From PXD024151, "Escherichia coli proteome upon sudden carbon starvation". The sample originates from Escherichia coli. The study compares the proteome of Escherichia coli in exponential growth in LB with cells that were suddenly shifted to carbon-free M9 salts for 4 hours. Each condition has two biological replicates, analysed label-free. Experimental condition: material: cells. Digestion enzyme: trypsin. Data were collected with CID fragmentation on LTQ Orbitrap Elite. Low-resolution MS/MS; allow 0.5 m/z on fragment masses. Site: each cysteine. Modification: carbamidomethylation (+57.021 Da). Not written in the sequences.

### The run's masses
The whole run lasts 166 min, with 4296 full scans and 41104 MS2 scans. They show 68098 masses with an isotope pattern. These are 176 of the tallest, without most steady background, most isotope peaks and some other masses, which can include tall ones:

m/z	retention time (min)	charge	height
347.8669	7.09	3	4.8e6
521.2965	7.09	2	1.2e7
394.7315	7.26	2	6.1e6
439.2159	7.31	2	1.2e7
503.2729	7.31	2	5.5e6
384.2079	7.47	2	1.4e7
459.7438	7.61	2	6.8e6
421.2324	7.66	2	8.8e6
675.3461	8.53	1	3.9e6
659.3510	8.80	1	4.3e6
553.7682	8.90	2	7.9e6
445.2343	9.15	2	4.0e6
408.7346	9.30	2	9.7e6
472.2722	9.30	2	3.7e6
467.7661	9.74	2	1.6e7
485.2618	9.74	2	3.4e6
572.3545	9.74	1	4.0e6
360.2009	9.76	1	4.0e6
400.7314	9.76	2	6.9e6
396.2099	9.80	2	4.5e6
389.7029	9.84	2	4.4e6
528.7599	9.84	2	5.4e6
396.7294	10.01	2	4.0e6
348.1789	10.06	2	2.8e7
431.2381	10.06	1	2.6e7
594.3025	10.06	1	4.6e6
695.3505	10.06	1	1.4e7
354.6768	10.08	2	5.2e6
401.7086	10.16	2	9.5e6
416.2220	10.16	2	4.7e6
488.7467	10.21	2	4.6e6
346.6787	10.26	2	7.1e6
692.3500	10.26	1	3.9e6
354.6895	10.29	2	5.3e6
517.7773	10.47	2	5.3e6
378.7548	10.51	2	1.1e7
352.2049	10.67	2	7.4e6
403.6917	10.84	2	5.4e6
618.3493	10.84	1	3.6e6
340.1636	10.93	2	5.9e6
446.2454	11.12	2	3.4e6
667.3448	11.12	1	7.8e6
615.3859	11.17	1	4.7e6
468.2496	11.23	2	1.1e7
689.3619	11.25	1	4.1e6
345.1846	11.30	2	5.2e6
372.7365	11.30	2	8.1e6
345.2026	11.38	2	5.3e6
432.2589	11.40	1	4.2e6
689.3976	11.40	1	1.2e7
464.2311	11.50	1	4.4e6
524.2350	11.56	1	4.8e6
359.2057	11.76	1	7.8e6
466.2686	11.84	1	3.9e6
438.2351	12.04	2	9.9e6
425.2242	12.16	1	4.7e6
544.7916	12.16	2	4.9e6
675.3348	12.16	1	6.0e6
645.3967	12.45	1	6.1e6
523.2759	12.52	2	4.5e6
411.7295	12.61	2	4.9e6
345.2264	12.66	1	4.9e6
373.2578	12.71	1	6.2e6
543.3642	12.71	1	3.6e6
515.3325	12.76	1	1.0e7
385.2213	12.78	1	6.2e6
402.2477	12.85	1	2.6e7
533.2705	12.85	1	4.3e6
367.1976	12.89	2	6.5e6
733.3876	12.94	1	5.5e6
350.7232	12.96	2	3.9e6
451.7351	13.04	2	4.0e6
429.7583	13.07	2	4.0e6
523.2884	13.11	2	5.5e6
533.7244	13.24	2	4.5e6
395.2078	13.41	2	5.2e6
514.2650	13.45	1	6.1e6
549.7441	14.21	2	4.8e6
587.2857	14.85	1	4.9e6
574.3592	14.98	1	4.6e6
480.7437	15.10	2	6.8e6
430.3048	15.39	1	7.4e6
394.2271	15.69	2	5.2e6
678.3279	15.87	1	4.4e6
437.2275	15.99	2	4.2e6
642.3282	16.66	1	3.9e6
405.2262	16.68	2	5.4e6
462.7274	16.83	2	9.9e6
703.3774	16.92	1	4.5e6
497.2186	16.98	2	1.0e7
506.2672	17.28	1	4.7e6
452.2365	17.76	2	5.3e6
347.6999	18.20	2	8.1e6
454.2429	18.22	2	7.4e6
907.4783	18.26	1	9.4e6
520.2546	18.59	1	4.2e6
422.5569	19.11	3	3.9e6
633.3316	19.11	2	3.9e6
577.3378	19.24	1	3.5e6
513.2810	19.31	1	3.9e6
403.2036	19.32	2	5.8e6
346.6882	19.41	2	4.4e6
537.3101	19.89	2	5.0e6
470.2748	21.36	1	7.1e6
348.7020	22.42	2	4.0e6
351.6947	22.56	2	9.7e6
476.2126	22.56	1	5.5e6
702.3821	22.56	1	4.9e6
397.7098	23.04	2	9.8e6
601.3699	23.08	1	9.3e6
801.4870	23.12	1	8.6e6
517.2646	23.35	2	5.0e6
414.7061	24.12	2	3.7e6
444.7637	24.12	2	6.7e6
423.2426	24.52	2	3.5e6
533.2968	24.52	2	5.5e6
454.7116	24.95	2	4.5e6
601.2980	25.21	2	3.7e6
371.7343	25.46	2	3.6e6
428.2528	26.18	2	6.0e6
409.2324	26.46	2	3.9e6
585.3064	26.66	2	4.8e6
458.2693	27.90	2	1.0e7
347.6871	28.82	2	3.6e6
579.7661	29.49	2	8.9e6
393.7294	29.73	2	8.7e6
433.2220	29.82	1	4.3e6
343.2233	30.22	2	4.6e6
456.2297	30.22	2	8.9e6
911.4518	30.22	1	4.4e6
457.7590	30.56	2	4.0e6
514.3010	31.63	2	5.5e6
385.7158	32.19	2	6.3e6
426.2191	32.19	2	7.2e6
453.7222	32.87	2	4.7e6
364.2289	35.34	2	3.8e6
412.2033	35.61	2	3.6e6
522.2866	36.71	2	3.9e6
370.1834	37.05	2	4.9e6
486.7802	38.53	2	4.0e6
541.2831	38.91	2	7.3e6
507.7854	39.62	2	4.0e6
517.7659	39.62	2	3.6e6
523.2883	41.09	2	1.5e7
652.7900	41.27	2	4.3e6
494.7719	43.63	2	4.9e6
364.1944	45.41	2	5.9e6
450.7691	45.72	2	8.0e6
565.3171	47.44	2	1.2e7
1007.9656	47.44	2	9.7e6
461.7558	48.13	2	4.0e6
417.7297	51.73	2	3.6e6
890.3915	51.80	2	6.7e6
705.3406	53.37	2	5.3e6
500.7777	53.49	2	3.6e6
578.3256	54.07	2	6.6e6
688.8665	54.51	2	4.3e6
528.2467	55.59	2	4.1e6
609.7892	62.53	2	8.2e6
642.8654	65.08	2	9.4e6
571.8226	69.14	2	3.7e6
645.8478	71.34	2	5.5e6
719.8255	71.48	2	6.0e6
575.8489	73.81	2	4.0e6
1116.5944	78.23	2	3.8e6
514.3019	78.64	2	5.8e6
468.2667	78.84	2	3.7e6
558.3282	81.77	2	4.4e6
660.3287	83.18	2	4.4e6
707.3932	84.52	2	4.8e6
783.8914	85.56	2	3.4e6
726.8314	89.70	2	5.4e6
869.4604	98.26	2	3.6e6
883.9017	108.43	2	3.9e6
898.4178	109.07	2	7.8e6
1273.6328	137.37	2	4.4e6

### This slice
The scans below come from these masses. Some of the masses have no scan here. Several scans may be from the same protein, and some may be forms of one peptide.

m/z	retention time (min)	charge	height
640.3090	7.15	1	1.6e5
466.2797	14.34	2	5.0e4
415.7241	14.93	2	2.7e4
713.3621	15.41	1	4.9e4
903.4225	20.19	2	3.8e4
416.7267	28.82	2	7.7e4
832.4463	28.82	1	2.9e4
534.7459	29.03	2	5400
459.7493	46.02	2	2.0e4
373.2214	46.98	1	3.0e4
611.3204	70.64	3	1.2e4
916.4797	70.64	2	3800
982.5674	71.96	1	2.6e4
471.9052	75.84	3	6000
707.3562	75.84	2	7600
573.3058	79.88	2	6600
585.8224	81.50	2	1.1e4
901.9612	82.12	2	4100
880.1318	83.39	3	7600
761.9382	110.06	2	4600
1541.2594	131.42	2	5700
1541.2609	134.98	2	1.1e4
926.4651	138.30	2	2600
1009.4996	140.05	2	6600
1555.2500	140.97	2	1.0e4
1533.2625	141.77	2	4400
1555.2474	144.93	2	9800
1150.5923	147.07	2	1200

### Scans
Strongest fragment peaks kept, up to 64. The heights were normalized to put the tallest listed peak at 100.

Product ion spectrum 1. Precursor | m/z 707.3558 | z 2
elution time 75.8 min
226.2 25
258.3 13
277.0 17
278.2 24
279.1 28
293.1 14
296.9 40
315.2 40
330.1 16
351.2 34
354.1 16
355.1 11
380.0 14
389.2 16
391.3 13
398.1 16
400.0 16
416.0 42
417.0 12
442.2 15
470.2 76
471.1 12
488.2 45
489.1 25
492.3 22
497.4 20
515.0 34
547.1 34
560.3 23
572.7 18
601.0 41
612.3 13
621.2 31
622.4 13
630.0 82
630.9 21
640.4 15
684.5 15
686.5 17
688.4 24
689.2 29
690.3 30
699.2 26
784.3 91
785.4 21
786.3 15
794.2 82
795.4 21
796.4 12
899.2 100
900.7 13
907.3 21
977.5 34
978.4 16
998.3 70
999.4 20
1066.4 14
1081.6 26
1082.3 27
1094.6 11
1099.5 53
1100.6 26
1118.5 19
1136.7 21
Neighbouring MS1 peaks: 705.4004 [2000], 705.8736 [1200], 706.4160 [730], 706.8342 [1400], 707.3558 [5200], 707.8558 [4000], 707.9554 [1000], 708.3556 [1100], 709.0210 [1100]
Assigned peaks: 278.2 (y2), 391.3 (y3), 492.3 (y4), 621.2 (y5), 784.3 (y6), 899.2 (y7), 998.3 (y8), 1099.5 (y9), 315.2 (b3), 416.0 (b4), 515.0 (b5), 630.0 (b6), 1082.3 (y9-17), 296.9 (b3-18), 398.1 (b4-18), 417.0 (b4 13C), 622.4 (y5 13C), 630.9 (b6 13C), 785.4 (y6 13C), 999.4 (y8 13C), 1100.6 (y9 13C)
Candidate: ADKTVDYETLMK
Match probability: 99%

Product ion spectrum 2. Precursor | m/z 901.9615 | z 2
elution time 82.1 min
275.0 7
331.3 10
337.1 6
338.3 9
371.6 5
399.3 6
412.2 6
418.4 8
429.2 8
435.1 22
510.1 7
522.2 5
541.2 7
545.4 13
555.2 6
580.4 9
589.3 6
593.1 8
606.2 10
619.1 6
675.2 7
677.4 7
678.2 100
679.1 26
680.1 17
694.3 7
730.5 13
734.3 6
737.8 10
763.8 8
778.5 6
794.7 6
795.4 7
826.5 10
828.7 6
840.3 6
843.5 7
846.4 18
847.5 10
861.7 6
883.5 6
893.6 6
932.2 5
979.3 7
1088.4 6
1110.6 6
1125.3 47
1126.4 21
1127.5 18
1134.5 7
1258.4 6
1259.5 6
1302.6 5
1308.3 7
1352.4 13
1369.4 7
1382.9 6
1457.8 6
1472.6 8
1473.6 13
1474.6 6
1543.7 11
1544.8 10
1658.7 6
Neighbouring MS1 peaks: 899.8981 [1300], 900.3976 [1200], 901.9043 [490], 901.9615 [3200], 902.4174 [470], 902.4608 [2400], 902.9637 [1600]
Assigned peaks: 331.3 (y3), 545.4 (y5), 843.5 (y8), 1125.3 (y11), 435.1 (b3), 678.2 (b5), 846.4 (b7), 1088.4 (b9), 1258.4 (b11), 1472.6 (b13), 1543.7 (b14), 429.2 (y4-17), 826.5 (y8-17), 418.4 (b3-17), 679.1 (b5 13C), 847.5 (b7 13C), 1126.4 (y11 13C), 1259.5 (b11 13C), 1544.8 (b14 13C)
Candidate: RYDQDPANQGIVDALK
Match probability: 99%

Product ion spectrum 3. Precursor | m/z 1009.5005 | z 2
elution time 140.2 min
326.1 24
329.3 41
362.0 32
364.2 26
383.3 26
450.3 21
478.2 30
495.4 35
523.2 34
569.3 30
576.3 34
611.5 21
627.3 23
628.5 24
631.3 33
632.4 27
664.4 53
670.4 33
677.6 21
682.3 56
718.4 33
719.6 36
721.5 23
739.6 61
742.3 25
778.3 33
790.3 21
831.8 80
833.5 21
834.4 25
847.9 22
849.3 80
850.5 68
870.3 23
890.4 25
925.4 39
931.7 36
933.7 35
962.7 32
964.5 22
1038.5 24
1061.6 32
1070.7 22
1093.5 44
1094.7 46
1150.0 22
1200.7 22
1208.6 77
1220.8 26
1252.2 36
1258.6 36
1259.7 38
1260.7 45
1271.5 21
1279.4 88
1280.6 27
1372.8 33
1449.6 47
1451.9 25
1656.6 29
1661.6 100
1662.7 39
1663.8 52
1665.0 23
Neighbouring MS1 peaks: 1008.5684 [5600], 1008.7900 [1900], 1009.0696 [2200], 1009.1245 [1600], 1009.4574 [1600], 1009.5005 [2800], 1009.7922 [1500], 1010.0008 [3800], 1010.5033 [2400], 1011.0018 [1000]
Assigned peaks: 362.0 (y4), 576.3 (y6), 778.3 (y8), 849.3 (y9), 962.7 (y10), 1093.5 (y11), 1208.6 (y12), 1279.4 (y13), 1449.6 (y15), 1661.6 (y17), 569.3 (b6), 925.4 (b10), 1656.6 (b17), 1038.5 (b11-18), 1280.6 (y13 13C), 1662.7 (y17 13C)
Candidate: SVGLPDGLADMLADSDVGASK
Match probability: 99%

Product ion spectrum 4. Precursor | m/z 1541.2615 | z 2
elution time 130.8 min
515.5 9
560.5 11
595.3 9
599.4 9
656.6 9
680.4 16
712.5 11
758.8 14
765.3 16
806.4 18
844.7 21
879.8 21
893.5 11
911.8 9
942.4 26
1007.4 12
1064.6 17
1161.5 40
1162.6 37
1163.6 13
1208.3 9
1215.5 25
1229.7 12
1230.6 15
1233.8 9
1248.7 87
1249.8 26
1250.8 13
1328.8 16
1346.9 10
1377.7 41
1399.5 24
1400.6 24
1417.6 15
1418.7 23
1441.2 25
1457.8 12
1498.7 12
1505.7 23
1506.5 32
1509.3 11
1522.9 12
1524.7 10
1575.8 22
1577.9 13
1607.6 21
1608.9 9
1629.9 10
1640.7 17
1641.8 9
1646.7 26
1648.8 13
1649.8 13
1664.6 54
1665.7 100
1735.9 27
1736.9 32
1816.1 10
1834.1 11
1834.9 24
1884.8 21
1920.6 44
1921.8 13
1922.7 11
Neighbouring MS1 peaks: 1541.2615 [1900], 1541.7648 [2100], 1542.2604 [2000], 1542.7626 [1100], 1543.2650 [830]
Assigned peaks: 765.3 (y6), 1007.4 (y8), 1064.6 (y9), 1161.5 (y10), 1248.7 (y11), 1377.7 (y12), 1506.5 (y13), 1607.6 (y14), 1664.6 (y15), 1735.9 (y16), 1505.7 (y30^2+), 712.5 (b9), 942.4 (b11), 1417.6 (b16), 1575.8 (b18), 1920.6 (b21), 1230.6 (y11-18), 1646.7 (y15-18), 595.3 (b8-18), 1215.5 (b14-18), 1399.5 (b16-18), 1249.8 (y11 13C), 1736.9 (y16 13C), 1921.8 (b21 13C)
Candidate: AIAAGASAVMVGSM[+15.9949]LAGTEESPGEIELYQGR
Match probability: 75%
Other contenders: AIAAGASAVM[+15.9949]VGSMLAGTEESPGEIELYQGR - 15%
The doubt is over which residue is modified.

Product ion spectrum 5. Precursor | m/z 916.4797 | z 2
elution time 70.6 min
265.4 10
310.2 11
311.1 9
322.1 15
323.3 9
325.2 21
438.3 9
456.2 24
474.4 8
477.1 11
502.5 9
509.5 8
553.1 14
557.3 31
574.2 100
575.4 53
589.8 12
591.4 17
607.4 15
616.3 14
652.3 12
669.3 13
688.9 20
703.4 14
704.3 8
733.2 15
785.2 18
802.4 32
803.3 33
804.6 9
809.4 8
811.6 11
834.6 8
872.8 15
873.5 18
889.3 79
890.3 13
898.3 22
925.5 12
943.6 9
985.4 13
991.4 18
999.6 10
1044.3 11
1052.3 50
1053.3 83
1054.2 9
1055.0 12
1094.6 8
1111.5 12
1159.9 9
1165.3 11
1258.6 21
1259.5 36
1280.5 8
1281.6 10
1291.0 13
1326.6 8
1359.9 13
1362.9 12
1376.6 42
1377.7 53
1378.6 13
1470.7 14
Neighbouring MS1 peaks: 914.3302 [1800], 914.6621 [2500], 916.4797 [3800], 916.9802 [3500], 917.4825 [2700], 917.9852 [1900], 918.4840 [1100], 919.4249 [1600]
Assigned peaks: 477.1 (y4), 574.2 (y5), 703.4 (y6), 802.4 (y7), 889.3 (y8), 1052.3 (y9), 1376.6 (y12), 688.9 (y12^2+), 456.2 (b4), 553.1 (b5), 652.3 (b6), 1258.6 (b11), 310.2 (b3-17), 925.5 (b8-18), 1111.5 (b10-18), 704.3 (y6 13C), 890.3 (y8 13C)
Candidate: VINEPVKYSVEPNGMR
Match probability: 99%

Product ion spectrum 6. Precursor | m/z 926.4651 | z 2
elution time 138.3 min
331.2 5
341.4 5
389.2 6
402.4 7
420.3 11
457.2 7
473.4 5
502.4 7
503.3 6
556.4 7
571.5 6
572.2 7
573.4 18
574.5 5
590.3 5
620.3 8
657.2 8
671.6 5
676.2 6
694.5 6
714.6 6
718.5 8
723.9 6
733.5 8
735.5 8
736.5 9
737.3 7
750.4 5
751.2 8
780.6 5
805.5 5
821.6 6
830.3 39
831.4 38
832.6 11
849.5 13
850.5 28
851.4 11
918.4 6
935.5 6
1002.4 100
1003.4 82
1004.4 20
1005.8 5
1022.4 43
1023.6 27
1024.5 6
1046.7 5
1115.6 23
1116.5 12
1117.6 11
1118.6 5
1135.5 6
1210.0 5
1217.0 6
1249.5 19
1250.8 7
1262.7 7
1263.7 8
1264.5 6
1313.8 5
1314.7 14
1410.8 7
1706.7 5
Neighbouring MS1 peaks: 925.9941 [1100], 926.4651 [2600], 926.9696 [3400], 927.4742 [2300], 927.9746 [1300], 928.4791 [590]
Assigned peaks: 331.2 (y3), 402.4 (y4), 473.4 (y5), 620.3 (y6), 735.5 (y7), 935.5 (y9), 1022.4 (y10), 1135.5 (y11), 1249.5 (y12), 821.6 (y15^2+), 830.3 (b7), 718.5 (y7-17), 918.4 (y9-17), 457.2 (b4-18)
Candidate: [-17.0265]-QVTYQNLSEADFAAALK
Match probability: 99%

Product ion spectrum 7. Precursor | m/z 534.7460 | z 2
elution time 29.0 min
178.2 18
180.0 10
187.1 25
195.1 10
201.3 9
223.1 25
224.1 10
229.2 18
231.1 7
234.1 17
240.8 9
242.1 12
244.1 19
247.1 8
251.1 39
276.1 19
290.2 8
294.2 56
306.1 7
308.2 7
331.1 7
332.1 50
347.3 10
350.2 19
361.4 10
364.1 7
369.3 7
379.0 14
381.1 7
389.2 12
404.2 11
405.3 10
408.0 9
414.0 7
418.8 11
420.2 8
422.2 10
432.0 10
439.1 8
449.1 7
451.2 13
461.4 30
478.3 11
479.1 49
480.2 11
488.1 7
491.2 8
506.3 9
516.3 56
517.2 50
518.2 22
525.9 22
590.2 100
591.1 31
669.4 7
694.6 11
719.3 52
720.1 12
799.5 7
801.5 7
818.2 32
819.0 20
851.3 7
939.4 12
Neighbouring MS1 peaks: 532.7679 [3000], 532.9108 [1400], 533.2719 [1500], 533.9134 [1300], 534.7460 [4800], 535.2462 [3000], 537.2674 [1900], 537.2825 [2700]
Assigned peaks: 379.0 (y3), 247.1 (y4^2+), 590.2 (y5), 719.3 (y6), 818.2 (y7), 251.1 (b2), 350.2 (b3), 479.1 (b4), 801.5 (y7-17), 332.1 (b3-18), 223.1 (a2), 525.9 (precursor-18^2+), 480.2 (b4 13C), 591.1 (y5 13C), 819.0 (y7 13C)
Candidate: YSVEPNGM[+15.9949]R
Match probability: 99%

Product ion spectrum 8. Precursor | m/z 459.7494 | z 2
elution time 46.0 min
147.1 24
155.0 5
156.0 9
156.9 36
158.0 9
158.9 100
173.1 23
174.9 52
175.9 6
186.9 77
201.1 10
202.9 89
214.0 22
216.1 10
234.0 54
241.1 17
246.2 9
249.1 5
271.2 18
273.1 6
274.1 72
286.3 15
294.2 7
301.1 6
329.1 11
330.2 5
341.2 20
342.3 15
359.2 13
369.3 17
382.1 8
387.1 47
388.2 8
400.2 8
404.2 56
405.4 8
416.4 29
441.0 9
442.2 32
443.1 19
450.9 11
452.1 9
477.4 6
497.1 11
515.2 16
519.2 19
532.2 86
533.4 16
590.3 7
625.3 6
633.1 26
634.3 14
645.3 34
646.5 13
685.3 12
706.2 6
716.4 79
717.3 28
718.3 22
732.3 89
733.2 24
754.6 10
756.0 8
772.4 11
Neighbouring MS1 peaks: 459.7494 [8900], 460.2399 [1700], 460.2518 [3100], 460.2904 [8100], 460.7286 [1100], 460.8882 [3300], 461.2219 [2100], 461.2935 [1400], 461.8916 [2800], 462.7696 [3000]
Assigned peaks: 147.1 (y1), 234.0 (y2), 404.2 (y4), 532.2 (y5), 645.3 (y6), 716.4 (y7), 416.4 (y8^2+), 202.9 (b2), 274.1 (b3), 387.1 (b4), 515.2 (b5), 685.3 (b7), 772.4 (b8), 216.1 (y2-18), 497.1 (b5-18), 174.9 (a2), 450.9 (precursor-18^2+), 388.2 (b4 13C), 405.4 (y4 13C), 533.4 (y5 13C), 646.5 (y6 13C), 717.3 (y7 13C)
Candidate: SDALQGLSK
Match probability: 99%

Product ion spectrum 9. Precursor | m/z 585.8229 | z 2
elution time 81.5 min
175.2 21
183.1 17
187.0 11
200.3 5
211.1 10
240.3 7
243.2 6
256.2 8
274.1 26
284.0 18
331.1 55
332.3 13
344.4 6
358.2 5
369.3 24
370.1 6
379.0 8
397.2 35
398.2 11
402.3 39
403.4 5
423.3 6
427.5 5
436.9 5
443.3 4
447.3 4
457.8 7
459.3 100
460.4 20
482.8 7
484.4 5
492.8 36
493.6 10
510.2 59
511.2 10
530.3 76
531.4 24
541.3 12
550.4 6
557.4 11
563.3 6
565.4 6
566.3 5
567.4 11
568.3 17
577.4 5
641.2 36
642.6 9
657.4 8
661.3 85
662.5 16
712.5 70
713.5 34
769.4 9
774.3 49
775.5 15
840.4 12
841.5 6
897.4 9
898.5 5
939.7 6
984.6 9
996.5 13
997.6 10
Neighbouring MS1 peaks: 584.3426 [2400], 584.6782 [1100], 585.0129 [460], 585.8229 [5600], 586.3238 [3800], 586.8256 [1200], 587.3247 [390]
Assigned peaks: 175.2 (y1), 274.1 (y2), 331.1 (y3), 402.3 (y4), 459.3 (y5), 530.3 (y6), 661.3 (y7), 774.3 (y8), 984.6 (y10), 492.8 (y10^2+), 187.0 (b2), 284.0 (b3), 397.2 (b4), 510.2 (b5), 641.2 (b6), 769.4 (b8), 840.4 (b9), 897.4 (b10), 996.5 (b11), 256.2 (y2-18 or a3), 398.2 (b4 13C), 403.4 (y4 13C), 460.4 (y5 13C), 511.2 (b5 13C), 531.4 (y6 13C), 662.5 (y7 13C), 775.5 (y8 13C), 841.5 (b9 13C), 898.5 (b10 13C), 997.6 (b11 13C)
Candidate: DAPIIMAGAGVR
Match probability: 99%

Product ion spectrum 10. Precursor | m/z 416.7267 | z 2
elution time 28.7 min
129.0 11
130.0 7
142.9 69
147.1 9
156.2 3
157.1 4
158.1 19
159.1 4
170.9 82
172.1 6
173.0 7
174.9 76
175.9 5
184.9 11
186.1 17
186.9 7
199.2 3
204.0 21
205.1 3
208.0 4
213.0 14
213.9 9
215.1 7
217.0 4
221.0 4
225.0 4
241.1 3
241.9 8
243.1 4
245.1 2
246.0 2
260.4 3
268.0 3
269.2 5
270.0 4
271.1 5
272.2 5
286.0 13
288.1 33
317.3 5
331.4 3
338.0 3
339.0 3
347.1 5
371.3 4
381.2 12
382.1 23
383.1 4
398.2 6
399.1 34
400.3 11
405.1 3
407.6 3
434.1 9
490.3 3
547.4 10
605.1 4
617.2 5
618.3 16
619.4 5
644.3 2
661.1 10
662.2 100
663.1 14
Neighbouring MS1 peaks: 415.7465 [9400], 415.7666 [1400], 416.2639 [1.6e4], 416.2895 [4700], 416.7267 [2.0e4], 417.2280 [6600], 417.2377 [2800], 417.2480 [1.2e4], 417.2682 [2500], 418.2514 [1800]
Assigned peaks: 147.1 (y1), 347.1 (y3), 434.1 (y4), 547.4 (y5), 662.2 (y6), 170.9 (b2), 286.0 (b3), 399.1 (b4), 129.0 (y1-18), 644.3 (y6-18), 268.0 (b3-18), 142.9 (a2), 381.2 (y7^2+ or b4-18), 400.3 (b4 13C), 663.1 (y6 13C)
Candidate: AVDLSAEK
Match probability: 99%

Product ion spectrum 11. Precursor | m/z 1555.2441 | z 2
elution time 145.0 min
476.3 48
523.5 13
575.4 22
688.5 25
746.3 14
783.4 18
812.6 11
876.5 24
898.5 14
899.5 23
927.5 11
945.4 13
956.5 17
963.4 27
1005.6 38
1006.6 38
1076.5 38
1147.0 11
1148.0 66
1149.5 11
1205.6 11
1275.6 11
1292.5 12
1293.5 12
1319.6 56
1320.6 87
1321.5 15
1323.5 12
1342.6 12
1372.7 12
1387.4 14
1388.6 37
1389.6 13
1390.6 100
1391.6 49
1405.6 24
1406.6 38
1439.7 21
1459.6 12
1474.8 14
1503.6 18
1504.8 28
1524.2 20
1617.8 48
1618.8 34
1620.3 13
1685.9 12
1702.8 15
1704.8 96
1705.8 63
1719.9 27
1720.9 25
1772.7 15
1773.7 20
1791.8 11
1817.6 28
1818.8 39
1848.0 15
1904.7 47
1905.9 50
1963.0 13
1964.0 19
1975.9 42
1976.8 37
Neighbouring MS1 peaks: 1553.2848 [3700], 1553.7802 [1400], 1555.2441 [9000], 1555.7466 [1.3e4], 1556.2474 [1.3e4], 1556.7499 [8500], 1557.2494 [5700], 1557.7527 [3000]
Assigned peaks: 476.3 (y4), 575.4 (y5), 688.5 (y6), 876.5 (y8), 1005.6 (y9), 1076.5 (y10), 1319.6 (y13), 1390.6 (y14), 1503.6 (y15), 1617.8 (y16), 1704.8 (y17), 1904.7 (y19), 1975.9 (y20), 1293.5 (y27^2+), 1504.8 (y30^2+), 963.4 (b9), 1205.6 (b12), 1292.5 (b13), 1405.6 (b14), 1719.9 (b17), 1848.0 (b19), 1963.0 (b20), 1372.7 (y14-18), 945.4 (b9-18), 1275.6 (b13-17), 1388.6 (b14-17), 1474.8 (b15-18), 1702.8 (b17-17), 1772.7 (b18-18), 1773.7 (b18-17), 1389.6 (b14-17 13C), 1391.6 (y14 13C), 1618.8 (y16 13C), 1705.8 (y17 13C), 1720.9 (b17 13C), 1905.9 (y19 13C), 1976.8 (y20 13C)
Candidate: TQFM[+15.9949]GPEGVGNASLSNIAGDAAEGMLVTMPK
Match probability: 99%

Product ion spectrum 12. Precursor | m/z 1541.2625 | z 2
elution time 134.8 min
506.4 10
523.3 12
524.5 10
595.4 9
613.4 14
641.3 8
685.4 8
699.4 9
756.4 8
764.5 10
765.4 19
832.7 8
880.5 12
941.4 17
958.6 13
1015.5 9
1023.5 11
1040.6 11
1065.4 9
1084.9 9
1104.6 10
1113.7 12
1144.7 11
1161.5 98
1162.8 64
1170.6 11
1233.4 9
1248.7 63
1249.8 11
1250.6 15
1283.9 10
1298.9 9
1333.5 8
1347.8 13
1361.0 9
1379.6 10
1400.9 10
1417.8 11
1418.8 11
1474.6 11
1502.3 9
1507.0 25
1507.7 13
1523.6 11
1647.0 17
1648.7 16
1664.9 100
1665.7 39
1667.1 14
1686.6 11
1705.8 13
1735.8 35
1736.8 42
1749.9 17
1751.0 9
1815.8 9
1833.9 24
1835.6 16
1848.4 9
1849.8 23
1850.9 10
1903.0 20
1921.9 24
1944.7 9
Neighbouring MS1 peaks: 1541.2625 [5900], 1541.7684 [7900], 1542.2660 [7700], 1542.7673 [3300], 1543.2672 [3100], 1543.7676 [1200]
Assigned peaks: 523.3 (y4), 765.4 (y6), 1161.5 (y10), 1248.7 (y11), 1664.9 (y15), 1735.8 (y16), 613.4 (b8), 958.6 (b11), 1015.5 (b12), 1417.8 (b16), 1833.9 (b20), 1144.7 (y10-17), 595.4 (b8-18), 1249.8 (y11 13C), 1418.8 (b16 13C), 1736.8 (y16 13C)
Candidate: AIAAGASAVM[+15.9949]VGSMLAGTEESPGEIELYQGR
Match probability: 90%

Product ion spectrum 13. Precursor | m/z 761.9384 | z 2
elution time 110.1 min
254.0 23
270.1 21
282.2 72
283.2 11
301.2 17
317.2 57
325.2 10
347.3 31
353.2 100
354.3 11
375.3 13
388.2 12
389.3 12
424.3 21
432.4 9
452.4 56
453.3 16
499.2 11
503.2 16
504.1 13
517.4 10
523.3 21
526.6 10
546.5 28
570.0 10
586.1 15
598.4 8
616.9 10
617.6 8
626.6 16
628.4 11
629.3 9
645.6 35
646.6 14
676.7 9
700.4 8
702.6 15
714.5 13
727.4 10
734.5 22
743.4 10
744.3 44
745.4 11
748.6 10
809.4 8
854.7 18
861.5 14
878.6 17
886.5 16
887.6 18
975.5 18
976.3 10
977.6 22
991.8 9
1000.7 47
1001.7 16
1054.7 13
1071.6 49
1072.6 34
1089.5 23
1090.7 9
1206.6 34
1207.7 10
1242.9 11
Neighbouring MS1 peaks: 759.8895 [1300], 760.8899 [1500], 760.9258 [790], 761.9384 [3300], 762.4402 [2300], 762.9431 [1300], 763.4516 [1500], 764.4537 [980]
Assigned peaks: 317.2 (y3), 432.4 (y4), 546.5 (y5), 645.6 (y6), 886.5 (y8), 1000.7 (y9), 1071.6 (y10), 586.1 (y11^2+), 282.2 (b3), 353.2 (b4), 452.4 (b5), 523.3 (b6), 878.6 (b9), 977.6 (b10), 1206.6 (b12), 628.4 (y6-17), 1054.7 (y10-17), 861.5 (b9-17), 325.2 (a4), 424.3 (a5), 354.3 (b4 13C), 453.3 (b5 13C), 646.6 (y6 13C), 1001.7 (y9 13C), 1072.6 (y10 13C), 1207.7 (b12 13C)
Candidate: [-17.0265]-QAVAVANKIVNDGIK
Match probability: 99%

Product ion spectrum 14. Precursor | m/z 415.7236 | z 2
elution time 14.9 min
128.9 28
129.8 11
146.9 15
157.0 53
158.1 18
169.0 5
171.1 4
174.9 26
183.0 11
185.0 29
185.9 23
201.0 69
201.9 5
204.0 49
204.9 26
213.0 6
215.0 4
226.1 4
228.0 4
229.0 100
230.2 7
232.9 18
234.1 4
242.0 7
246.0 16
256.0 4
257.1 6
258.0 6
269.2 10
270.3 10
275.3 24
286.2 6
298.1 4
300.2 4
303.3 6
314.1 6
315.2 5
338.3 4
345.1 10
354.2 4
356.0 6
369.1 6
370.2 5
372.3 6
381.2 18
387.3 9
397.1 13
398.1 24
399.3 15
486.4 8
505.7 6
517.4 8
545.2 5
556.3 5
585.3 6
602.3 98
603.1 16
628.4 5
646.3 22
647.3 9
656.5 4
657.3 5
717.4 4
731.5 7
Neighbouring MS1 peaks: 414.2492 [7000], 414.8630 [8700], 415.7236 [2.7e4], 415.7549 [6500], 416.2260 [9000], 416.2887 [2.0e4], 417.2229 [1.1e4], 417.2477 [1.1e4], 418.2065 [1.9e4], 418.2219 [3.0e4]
Assigned peaks: 174.9 (y1), 246.0 (y2), 345.1 (y3), 545.2 (y5), 602.3 (y6), 229.0 (b2), 286.2 (b3), 157.0 (y1-18), 228.0 (y2-18), 397.1 (b4-18), 201.0 (a2), 603.1 (y6 13C)
Candidate: VEGEAVAR
Match probability: 99%

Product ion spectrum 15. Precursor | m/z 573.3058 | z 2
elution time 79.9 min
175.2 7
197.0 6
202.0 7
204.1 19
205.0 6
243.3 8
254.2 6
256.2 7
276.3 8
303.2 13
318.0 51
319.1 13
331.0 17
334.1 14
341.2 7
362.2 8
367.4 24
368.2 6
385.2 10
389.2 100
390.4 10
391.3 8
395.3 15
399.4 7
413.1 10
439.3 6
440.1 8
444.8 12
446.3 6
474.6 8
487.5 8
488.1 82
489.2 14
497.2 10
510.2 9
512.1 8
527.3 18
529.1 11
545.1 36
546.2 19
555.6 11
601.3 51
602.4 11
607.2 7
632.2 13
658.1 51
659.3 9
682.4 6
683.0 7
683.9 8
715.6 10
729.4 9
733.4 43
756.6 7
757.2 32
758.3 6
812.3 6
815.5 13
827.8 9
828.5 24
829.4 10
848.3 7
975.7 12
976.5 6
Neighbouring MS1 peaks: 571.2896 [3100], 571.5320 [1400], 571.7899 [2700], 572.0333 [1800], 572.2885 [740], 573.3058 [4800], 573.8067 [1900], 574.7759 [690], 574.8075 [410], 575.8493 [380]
Assigned peaks: 204.1 (y2), 318.0 (y3), 389.2 (y4), 488.1 (y5), 601.3 (y6), 815.5 (y8), 331.0 (b3), 545.1 (b5), 658.1 (b6), 757.2 (b7), 682.4 (y7-18), 303.2 (a3), 390.4 (y4 13C), 489.2 (y5 13C), 602.4 (y6 13C), 659.3 (b6 13C), 758.3 (b7 13C)
Candidate: GICDVLVANGK
Match probability: 99%

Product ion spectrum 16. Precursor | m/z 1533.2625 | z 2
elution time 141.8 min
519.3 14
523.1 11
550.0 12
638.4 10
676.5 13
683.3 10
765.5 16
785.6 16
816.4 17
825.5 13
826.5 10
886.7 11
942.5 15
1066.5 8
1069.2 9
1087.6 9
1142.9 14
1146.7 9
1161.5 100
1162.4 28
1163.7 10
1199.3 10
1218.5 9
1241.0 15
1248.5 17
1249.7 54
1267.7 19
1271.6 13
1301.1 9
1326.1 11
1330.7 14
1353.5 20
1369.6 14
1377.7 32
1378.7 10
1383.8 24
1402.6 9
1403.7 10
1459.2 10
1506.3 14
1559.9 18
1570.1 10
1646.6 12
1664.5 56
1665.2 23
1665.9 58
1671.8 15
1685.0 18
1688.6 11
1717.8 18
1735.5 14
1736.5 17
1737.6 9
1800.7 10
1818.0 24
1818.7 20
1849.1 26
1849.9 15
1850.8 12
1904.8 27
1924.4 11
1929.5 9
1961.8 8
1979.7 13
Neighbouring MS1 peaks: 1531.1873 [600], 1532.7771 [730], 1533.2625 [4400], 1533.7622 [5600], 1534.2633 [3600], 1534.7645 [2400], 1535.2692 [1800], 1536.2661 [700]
Against scan 12, this peptide measures about 16.00 Da lighter. Recurring here: that scan's y4, y6, y10, y11 and y15. Moved by the same mass: that scan's b11 to 942.5, b20 to 1818.0.
Assigned peaks: 523.1 (y4), 765.5 (y6), 1161.5 (y10), 1248.5 (y11), 1377.7 (y12), 1664.5 (y15), 1849.1 (y17), 942.5 (b11), 1330.7 (b15), 1559.9 (b18), 1818.0 (b20), 1904.8 (b21), 1717.8 (y16-18), 825.5 (b10-18), 1383.8 (b16-18), 1162.4 (y10 13C), 1378.7 (y12 13C)
Candidate: AIAAGASAVMVGSMLAGTEESPGEIELYQGR
Match probability: 90%

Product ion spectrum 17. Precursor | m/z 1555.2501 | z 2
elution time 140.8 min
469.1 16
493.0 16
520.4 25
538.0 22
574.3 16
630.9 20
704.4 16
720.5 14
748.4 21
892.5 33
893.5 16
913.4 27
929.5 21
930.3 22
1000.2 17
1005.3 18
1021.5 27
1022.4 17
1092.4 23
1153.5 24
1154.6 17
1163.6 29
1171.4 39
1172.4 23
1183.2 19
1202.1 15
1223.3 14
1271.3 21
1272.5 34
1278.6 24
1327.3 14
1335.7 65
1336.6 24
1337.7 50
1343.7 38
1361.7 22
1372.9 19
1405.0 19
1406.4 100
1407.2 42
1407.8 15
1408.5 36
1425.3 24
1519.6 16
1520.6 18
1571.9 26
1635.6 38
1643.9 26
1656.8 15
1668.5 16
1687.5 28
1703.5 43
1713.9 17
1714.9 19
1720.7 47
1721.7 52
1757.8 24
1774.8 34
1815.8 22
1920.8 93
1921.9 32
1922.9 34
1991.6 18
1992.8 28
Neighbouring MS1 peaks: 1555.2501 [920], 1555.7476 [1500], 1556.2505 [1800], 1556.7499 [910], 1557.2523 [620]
Assigned peaks: 704.4 (y6), 892.5 (y8), 1021.5 (y9), 1092.4 (y10), 1163.6 (y11), 1278.6 (y12), 1335.7 (y13), 1406.4 (y14), 1519.6 (y15), 1720.7 (y17), 1920.8 (y19), 1774.8 (b18), 574.3 (y5-17), 1815.8 (y18-18), 929.5 (b9-18), 930.3 (b9-17), 1171.4 (b12-18), 1757.8 (b18-17), 1361.7 (a14), 893.5 (y8 13C), 1022.4 (y9 13C), 1336.6 (y13 13C), 1407.2 (y14 13C), 1520.6 (y15 13C), 1721.7 (y17 13C), 1921.9 (y19 13C)
Candidate: TQFMGPEGVGNASLSNIAGDAAEGMLVTM[+15.9949]PK
Match probability: 70%
Other contenders: TQFMGPEGVGNASLSNIAGDAAEGM[+15.9949]LVTMPK - 20%
The doubt is over which residue is modified.

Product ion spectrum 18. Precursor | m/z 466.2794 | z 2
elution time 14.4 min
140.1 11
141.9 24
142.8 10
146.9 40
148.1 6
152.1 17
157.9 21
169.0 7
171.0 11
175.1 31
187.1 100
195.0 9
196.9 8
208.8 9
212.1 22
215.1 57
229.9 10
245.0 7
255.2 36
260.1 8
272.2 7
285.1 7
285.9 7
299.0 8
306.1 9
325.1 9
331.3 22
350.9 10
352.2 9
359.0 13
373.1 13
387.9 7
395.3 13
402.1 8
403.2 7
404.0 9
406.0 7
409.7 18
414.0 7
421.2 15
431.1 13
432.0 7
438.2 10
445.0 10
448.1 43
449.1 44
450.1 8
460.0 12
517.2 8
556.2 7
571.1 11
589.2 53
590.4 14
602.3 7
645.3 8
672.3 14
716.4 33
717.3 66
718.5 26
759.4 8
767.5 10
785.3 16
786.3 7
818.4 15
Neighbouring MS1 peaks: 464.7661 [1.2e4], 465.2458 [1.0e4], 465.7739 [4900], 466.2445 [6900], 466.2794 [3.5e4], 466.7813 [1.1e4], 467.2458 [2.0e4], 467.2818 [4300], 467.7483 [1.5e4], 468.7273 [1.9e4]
Assigned peaks: 146.9 (y1), 260.1 (y2), 331.3 (y3), 460.0 (y4), 589.2 (y5), 717.3 (y6), 818.4 (y7), 409.7 (y7^2+), 215.1 (b2), 672.3 (b6), 785.3 (b7), 325.1 (b3-18), 767.5 (b7-18), 187.1 (a2), 718.5 (y6 13C), 786.3 (b7 13C)
Candidate: LTKEEAIK
Match probability: 99%

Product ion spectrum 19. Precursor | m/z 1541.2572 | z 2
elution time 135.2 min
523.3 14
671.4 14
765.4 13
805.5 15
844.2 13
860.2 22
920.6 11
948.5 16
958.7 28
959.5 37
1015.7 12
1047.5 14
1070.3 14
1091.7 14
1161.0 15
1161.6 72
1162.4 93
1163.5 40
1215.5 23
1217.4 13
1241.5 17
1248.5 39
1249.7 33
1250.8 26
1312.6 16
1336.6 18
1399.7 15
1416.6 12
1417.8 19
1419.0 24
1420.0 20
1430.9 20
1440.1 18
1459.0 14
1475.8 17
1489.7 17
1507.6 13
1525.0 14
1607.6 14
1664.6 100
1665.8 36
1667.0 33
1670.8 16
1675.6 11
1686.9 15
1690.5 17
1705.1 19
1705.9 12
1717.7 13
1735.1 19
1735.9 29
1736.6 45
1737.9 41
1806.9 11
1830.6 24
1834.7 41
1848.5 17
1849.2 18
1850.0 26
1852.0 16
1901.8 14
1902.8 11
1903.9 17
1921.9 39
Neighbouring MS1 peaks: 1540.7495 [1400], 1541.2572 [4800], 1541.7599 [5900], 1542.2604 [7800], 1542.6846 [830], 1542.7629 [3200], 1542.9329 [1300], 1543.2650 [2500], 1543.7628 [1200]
Same precursor as scan 12 and at about the same time. Shared peaks include that scan's b12, b16, y4, y6, y10, y11, y15 and y16.
Assigned peaks: 523.3 (y4), 765.4 (y6), 1161.6 (y10), 1248.5 (y11), 1607.6 (y14), 1664.6 (y15), 1735.9 (y16), 1849.2 (y17), 958.7 (b11), 1015.7 (b12), 1417.8 (b16), 1047.5 (y9-17), 1489.7 (y13-17), 1215.5 (b14-18), 1399.7 (b16-18), 1686.9 (b19-18), 1249.7 (y11 13C)
Candidate: AIAAGASAVM[+15.9949]VGSMLAGTEESPGEIELYQGR
Match probability: 85%

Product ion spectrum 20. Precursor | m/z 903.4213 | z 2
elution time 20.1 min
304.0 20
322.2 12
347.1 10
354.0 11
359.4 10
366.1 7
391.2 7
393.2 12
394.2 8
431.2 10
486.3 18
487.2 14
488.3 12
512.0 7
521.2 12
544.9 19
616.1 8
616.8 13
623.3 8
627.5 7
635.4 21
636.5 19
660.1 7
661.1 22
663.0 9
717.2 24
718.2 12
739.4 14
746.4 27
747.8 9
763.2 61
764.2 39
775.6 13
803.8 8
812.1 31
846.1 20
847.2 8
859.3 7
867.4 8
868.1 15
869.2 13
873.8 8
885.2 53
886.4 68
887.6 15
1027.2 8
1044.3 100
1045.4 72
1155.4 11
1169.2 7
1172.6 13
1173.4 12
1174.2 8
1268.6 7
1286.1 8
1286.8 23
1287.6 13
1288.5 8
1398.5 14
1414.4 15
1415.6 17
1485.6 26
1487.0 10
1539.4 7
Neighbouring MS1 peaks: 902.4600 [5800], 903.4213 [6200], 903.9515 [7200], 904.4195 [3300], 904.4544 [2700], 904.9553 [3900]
Assigned peaks: no assignments
Candidate: not identified

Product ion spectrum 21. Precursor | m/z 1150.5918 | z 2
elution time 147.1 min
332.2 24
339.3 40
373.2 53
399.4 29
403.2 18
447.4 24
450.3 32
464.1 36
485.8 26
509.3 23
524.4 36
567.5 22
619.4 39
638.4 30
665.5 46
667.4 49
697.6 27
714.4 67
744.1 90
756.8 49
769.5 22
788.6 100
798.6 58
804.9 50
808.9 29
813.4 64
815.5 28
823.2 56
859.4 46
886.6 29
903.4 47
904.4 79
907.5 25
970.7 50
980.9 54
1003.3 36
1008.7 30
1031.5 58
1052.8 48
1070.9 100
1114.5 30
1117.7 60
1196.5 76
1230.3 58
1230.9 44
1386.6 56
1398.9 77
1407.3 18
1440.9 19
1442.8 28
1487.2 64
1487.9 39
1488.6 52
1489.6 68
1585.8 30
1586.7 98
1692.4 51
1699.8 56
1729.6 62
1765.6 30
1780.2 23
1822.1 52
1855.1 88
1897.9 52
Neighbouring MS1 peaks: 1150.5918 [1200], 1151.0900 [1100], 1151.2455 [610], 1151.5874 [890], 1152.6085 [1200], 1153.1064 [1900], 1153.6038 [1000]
Assigned peaks: 403.2 (y3), 903.4 (y8), 665.5 (y12^2+), 1386.6 (y13), 1487.9 (y14), 1586.7 (y15), 1699.8 (y16), 714.4 (b7), 813.4 (b8), 1897.9 (b19), 886.6 (a9)
Candidate: ELGFPGLVTGVLDVDGNVDMPR
Match probability: 99%

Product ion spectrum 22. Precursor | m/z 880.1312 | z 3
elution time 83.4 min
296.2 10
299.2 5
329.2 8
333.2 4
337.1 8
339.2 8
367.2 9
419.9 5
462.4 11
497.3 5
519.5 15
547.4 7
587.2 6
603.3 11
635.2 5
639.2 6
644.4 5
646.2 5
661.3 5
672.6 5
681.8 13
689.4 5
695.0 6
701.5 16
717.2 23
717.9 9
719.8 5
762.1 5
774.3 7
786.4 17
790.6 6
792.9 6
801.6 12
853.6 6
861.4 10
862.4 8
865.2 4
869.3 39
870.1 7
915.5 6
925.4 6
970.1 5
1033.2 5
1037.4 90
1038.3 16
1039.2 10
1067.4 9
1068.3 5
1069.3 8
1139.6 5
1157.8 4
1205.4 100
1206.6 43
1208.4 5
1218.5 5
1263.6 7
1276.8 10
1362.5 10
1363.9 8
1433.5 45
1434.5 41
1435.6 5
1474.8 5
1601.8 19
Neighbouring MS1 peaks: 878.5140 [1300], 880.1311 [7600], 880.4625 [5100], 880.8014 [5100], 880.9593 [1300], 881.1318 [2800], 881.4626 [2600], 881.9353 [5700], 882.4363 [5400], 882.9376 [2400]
Assigned peaks: no assignments
Candidate: no confident match

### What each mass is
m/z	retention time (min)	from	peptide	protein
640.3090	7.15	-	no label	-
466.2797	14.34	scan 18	LTKEEAIK	coaA
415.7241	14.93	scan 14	VEGEAVAR	ligA
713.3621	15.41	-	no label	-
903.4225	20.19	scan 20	no label	-
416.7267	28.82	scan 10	AVDLSAEK	yhfA
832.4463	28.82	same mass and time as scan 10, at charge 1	AVDLSAEK	yhfA
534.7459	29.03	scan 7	YSVEPNGM[+15.9949]R	ynhG
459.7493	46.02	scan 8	SDALQGLSK	cutC
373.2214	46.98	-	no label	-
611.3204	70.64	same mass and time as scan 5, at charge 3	VINEPVKYSVEPNGMR	ynhG
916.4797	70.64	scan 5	VINEPVKYSVEPNGMR	ynhG
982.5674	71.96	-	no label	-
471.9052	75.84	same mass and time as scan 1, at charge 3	ADKTVDYETLMK	exbD
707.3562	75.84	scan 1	ADKTVDYETLMK	exbD
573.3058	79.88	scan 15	GICDVLVANGK	iadA
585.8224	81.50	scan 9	DAPIIMAGAGVR	cutC
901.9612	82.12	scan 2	RYDQDPANQGIVDALK	livK
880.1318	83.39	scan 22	no label	-
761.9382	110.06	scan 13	[-17.0265]-QAVAVANKIVNDGIK	livK
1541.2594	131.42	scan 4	AIAAGASAVMVGSM[+15.9949]LAGTEESPGEIELYQGR (site uncertain)	guaB
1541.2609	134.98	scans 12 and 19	AIAAGASAVM[+15.9949]VGSMLAGTEESPGEIELYQGR	guaB
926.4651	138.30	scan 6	[-17.0265]-QVTYQNLSEADFAAALK	qorB
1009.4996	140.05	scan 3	SVGLPDGLADMLADSDVGASK	qorB
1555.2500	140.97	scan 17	TQFMGPEGVGNASLSNIAGDAAEGMLVTM[+15.9949]PK (site uncertain)	livK
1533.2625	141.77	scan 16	AIAAGASAVMVGSMLAGTEESPGEIELYQGR	guaB
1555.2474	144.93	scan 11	TQFM[+15.9949]GPEGVGNASLSNIAGDAAEGMLVTMPK	livK
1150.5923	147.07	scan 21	ELGFPGLVTGVLDVDGNVDMPR	cutC

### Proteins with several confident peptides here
- Scans 2, 11, 13 and 17: 3 peptides of Leucine-specific-binding protein (livK, P04816). These scans cover residues 80-94 and 243-289 of its 369 residues.
- Scans 3 and 6: 2 peptides of Quinone oxidoreductase 2 (qorB, P39315). These scans cover residues 216-253 of its 286 residues.
- Scans 5 and 7: 2 peptides of Probable L,D-transpeptidase YnhG (ynhG, P76193). These scans cover residues 232-247 of its 334 residues.
- Scans 8, 9 and 21: 3 peptides of PF03932 family protein CutC (cutC, P67826). These scans cover residues 84-105, 152-160 and 169-180 of its 248 residues.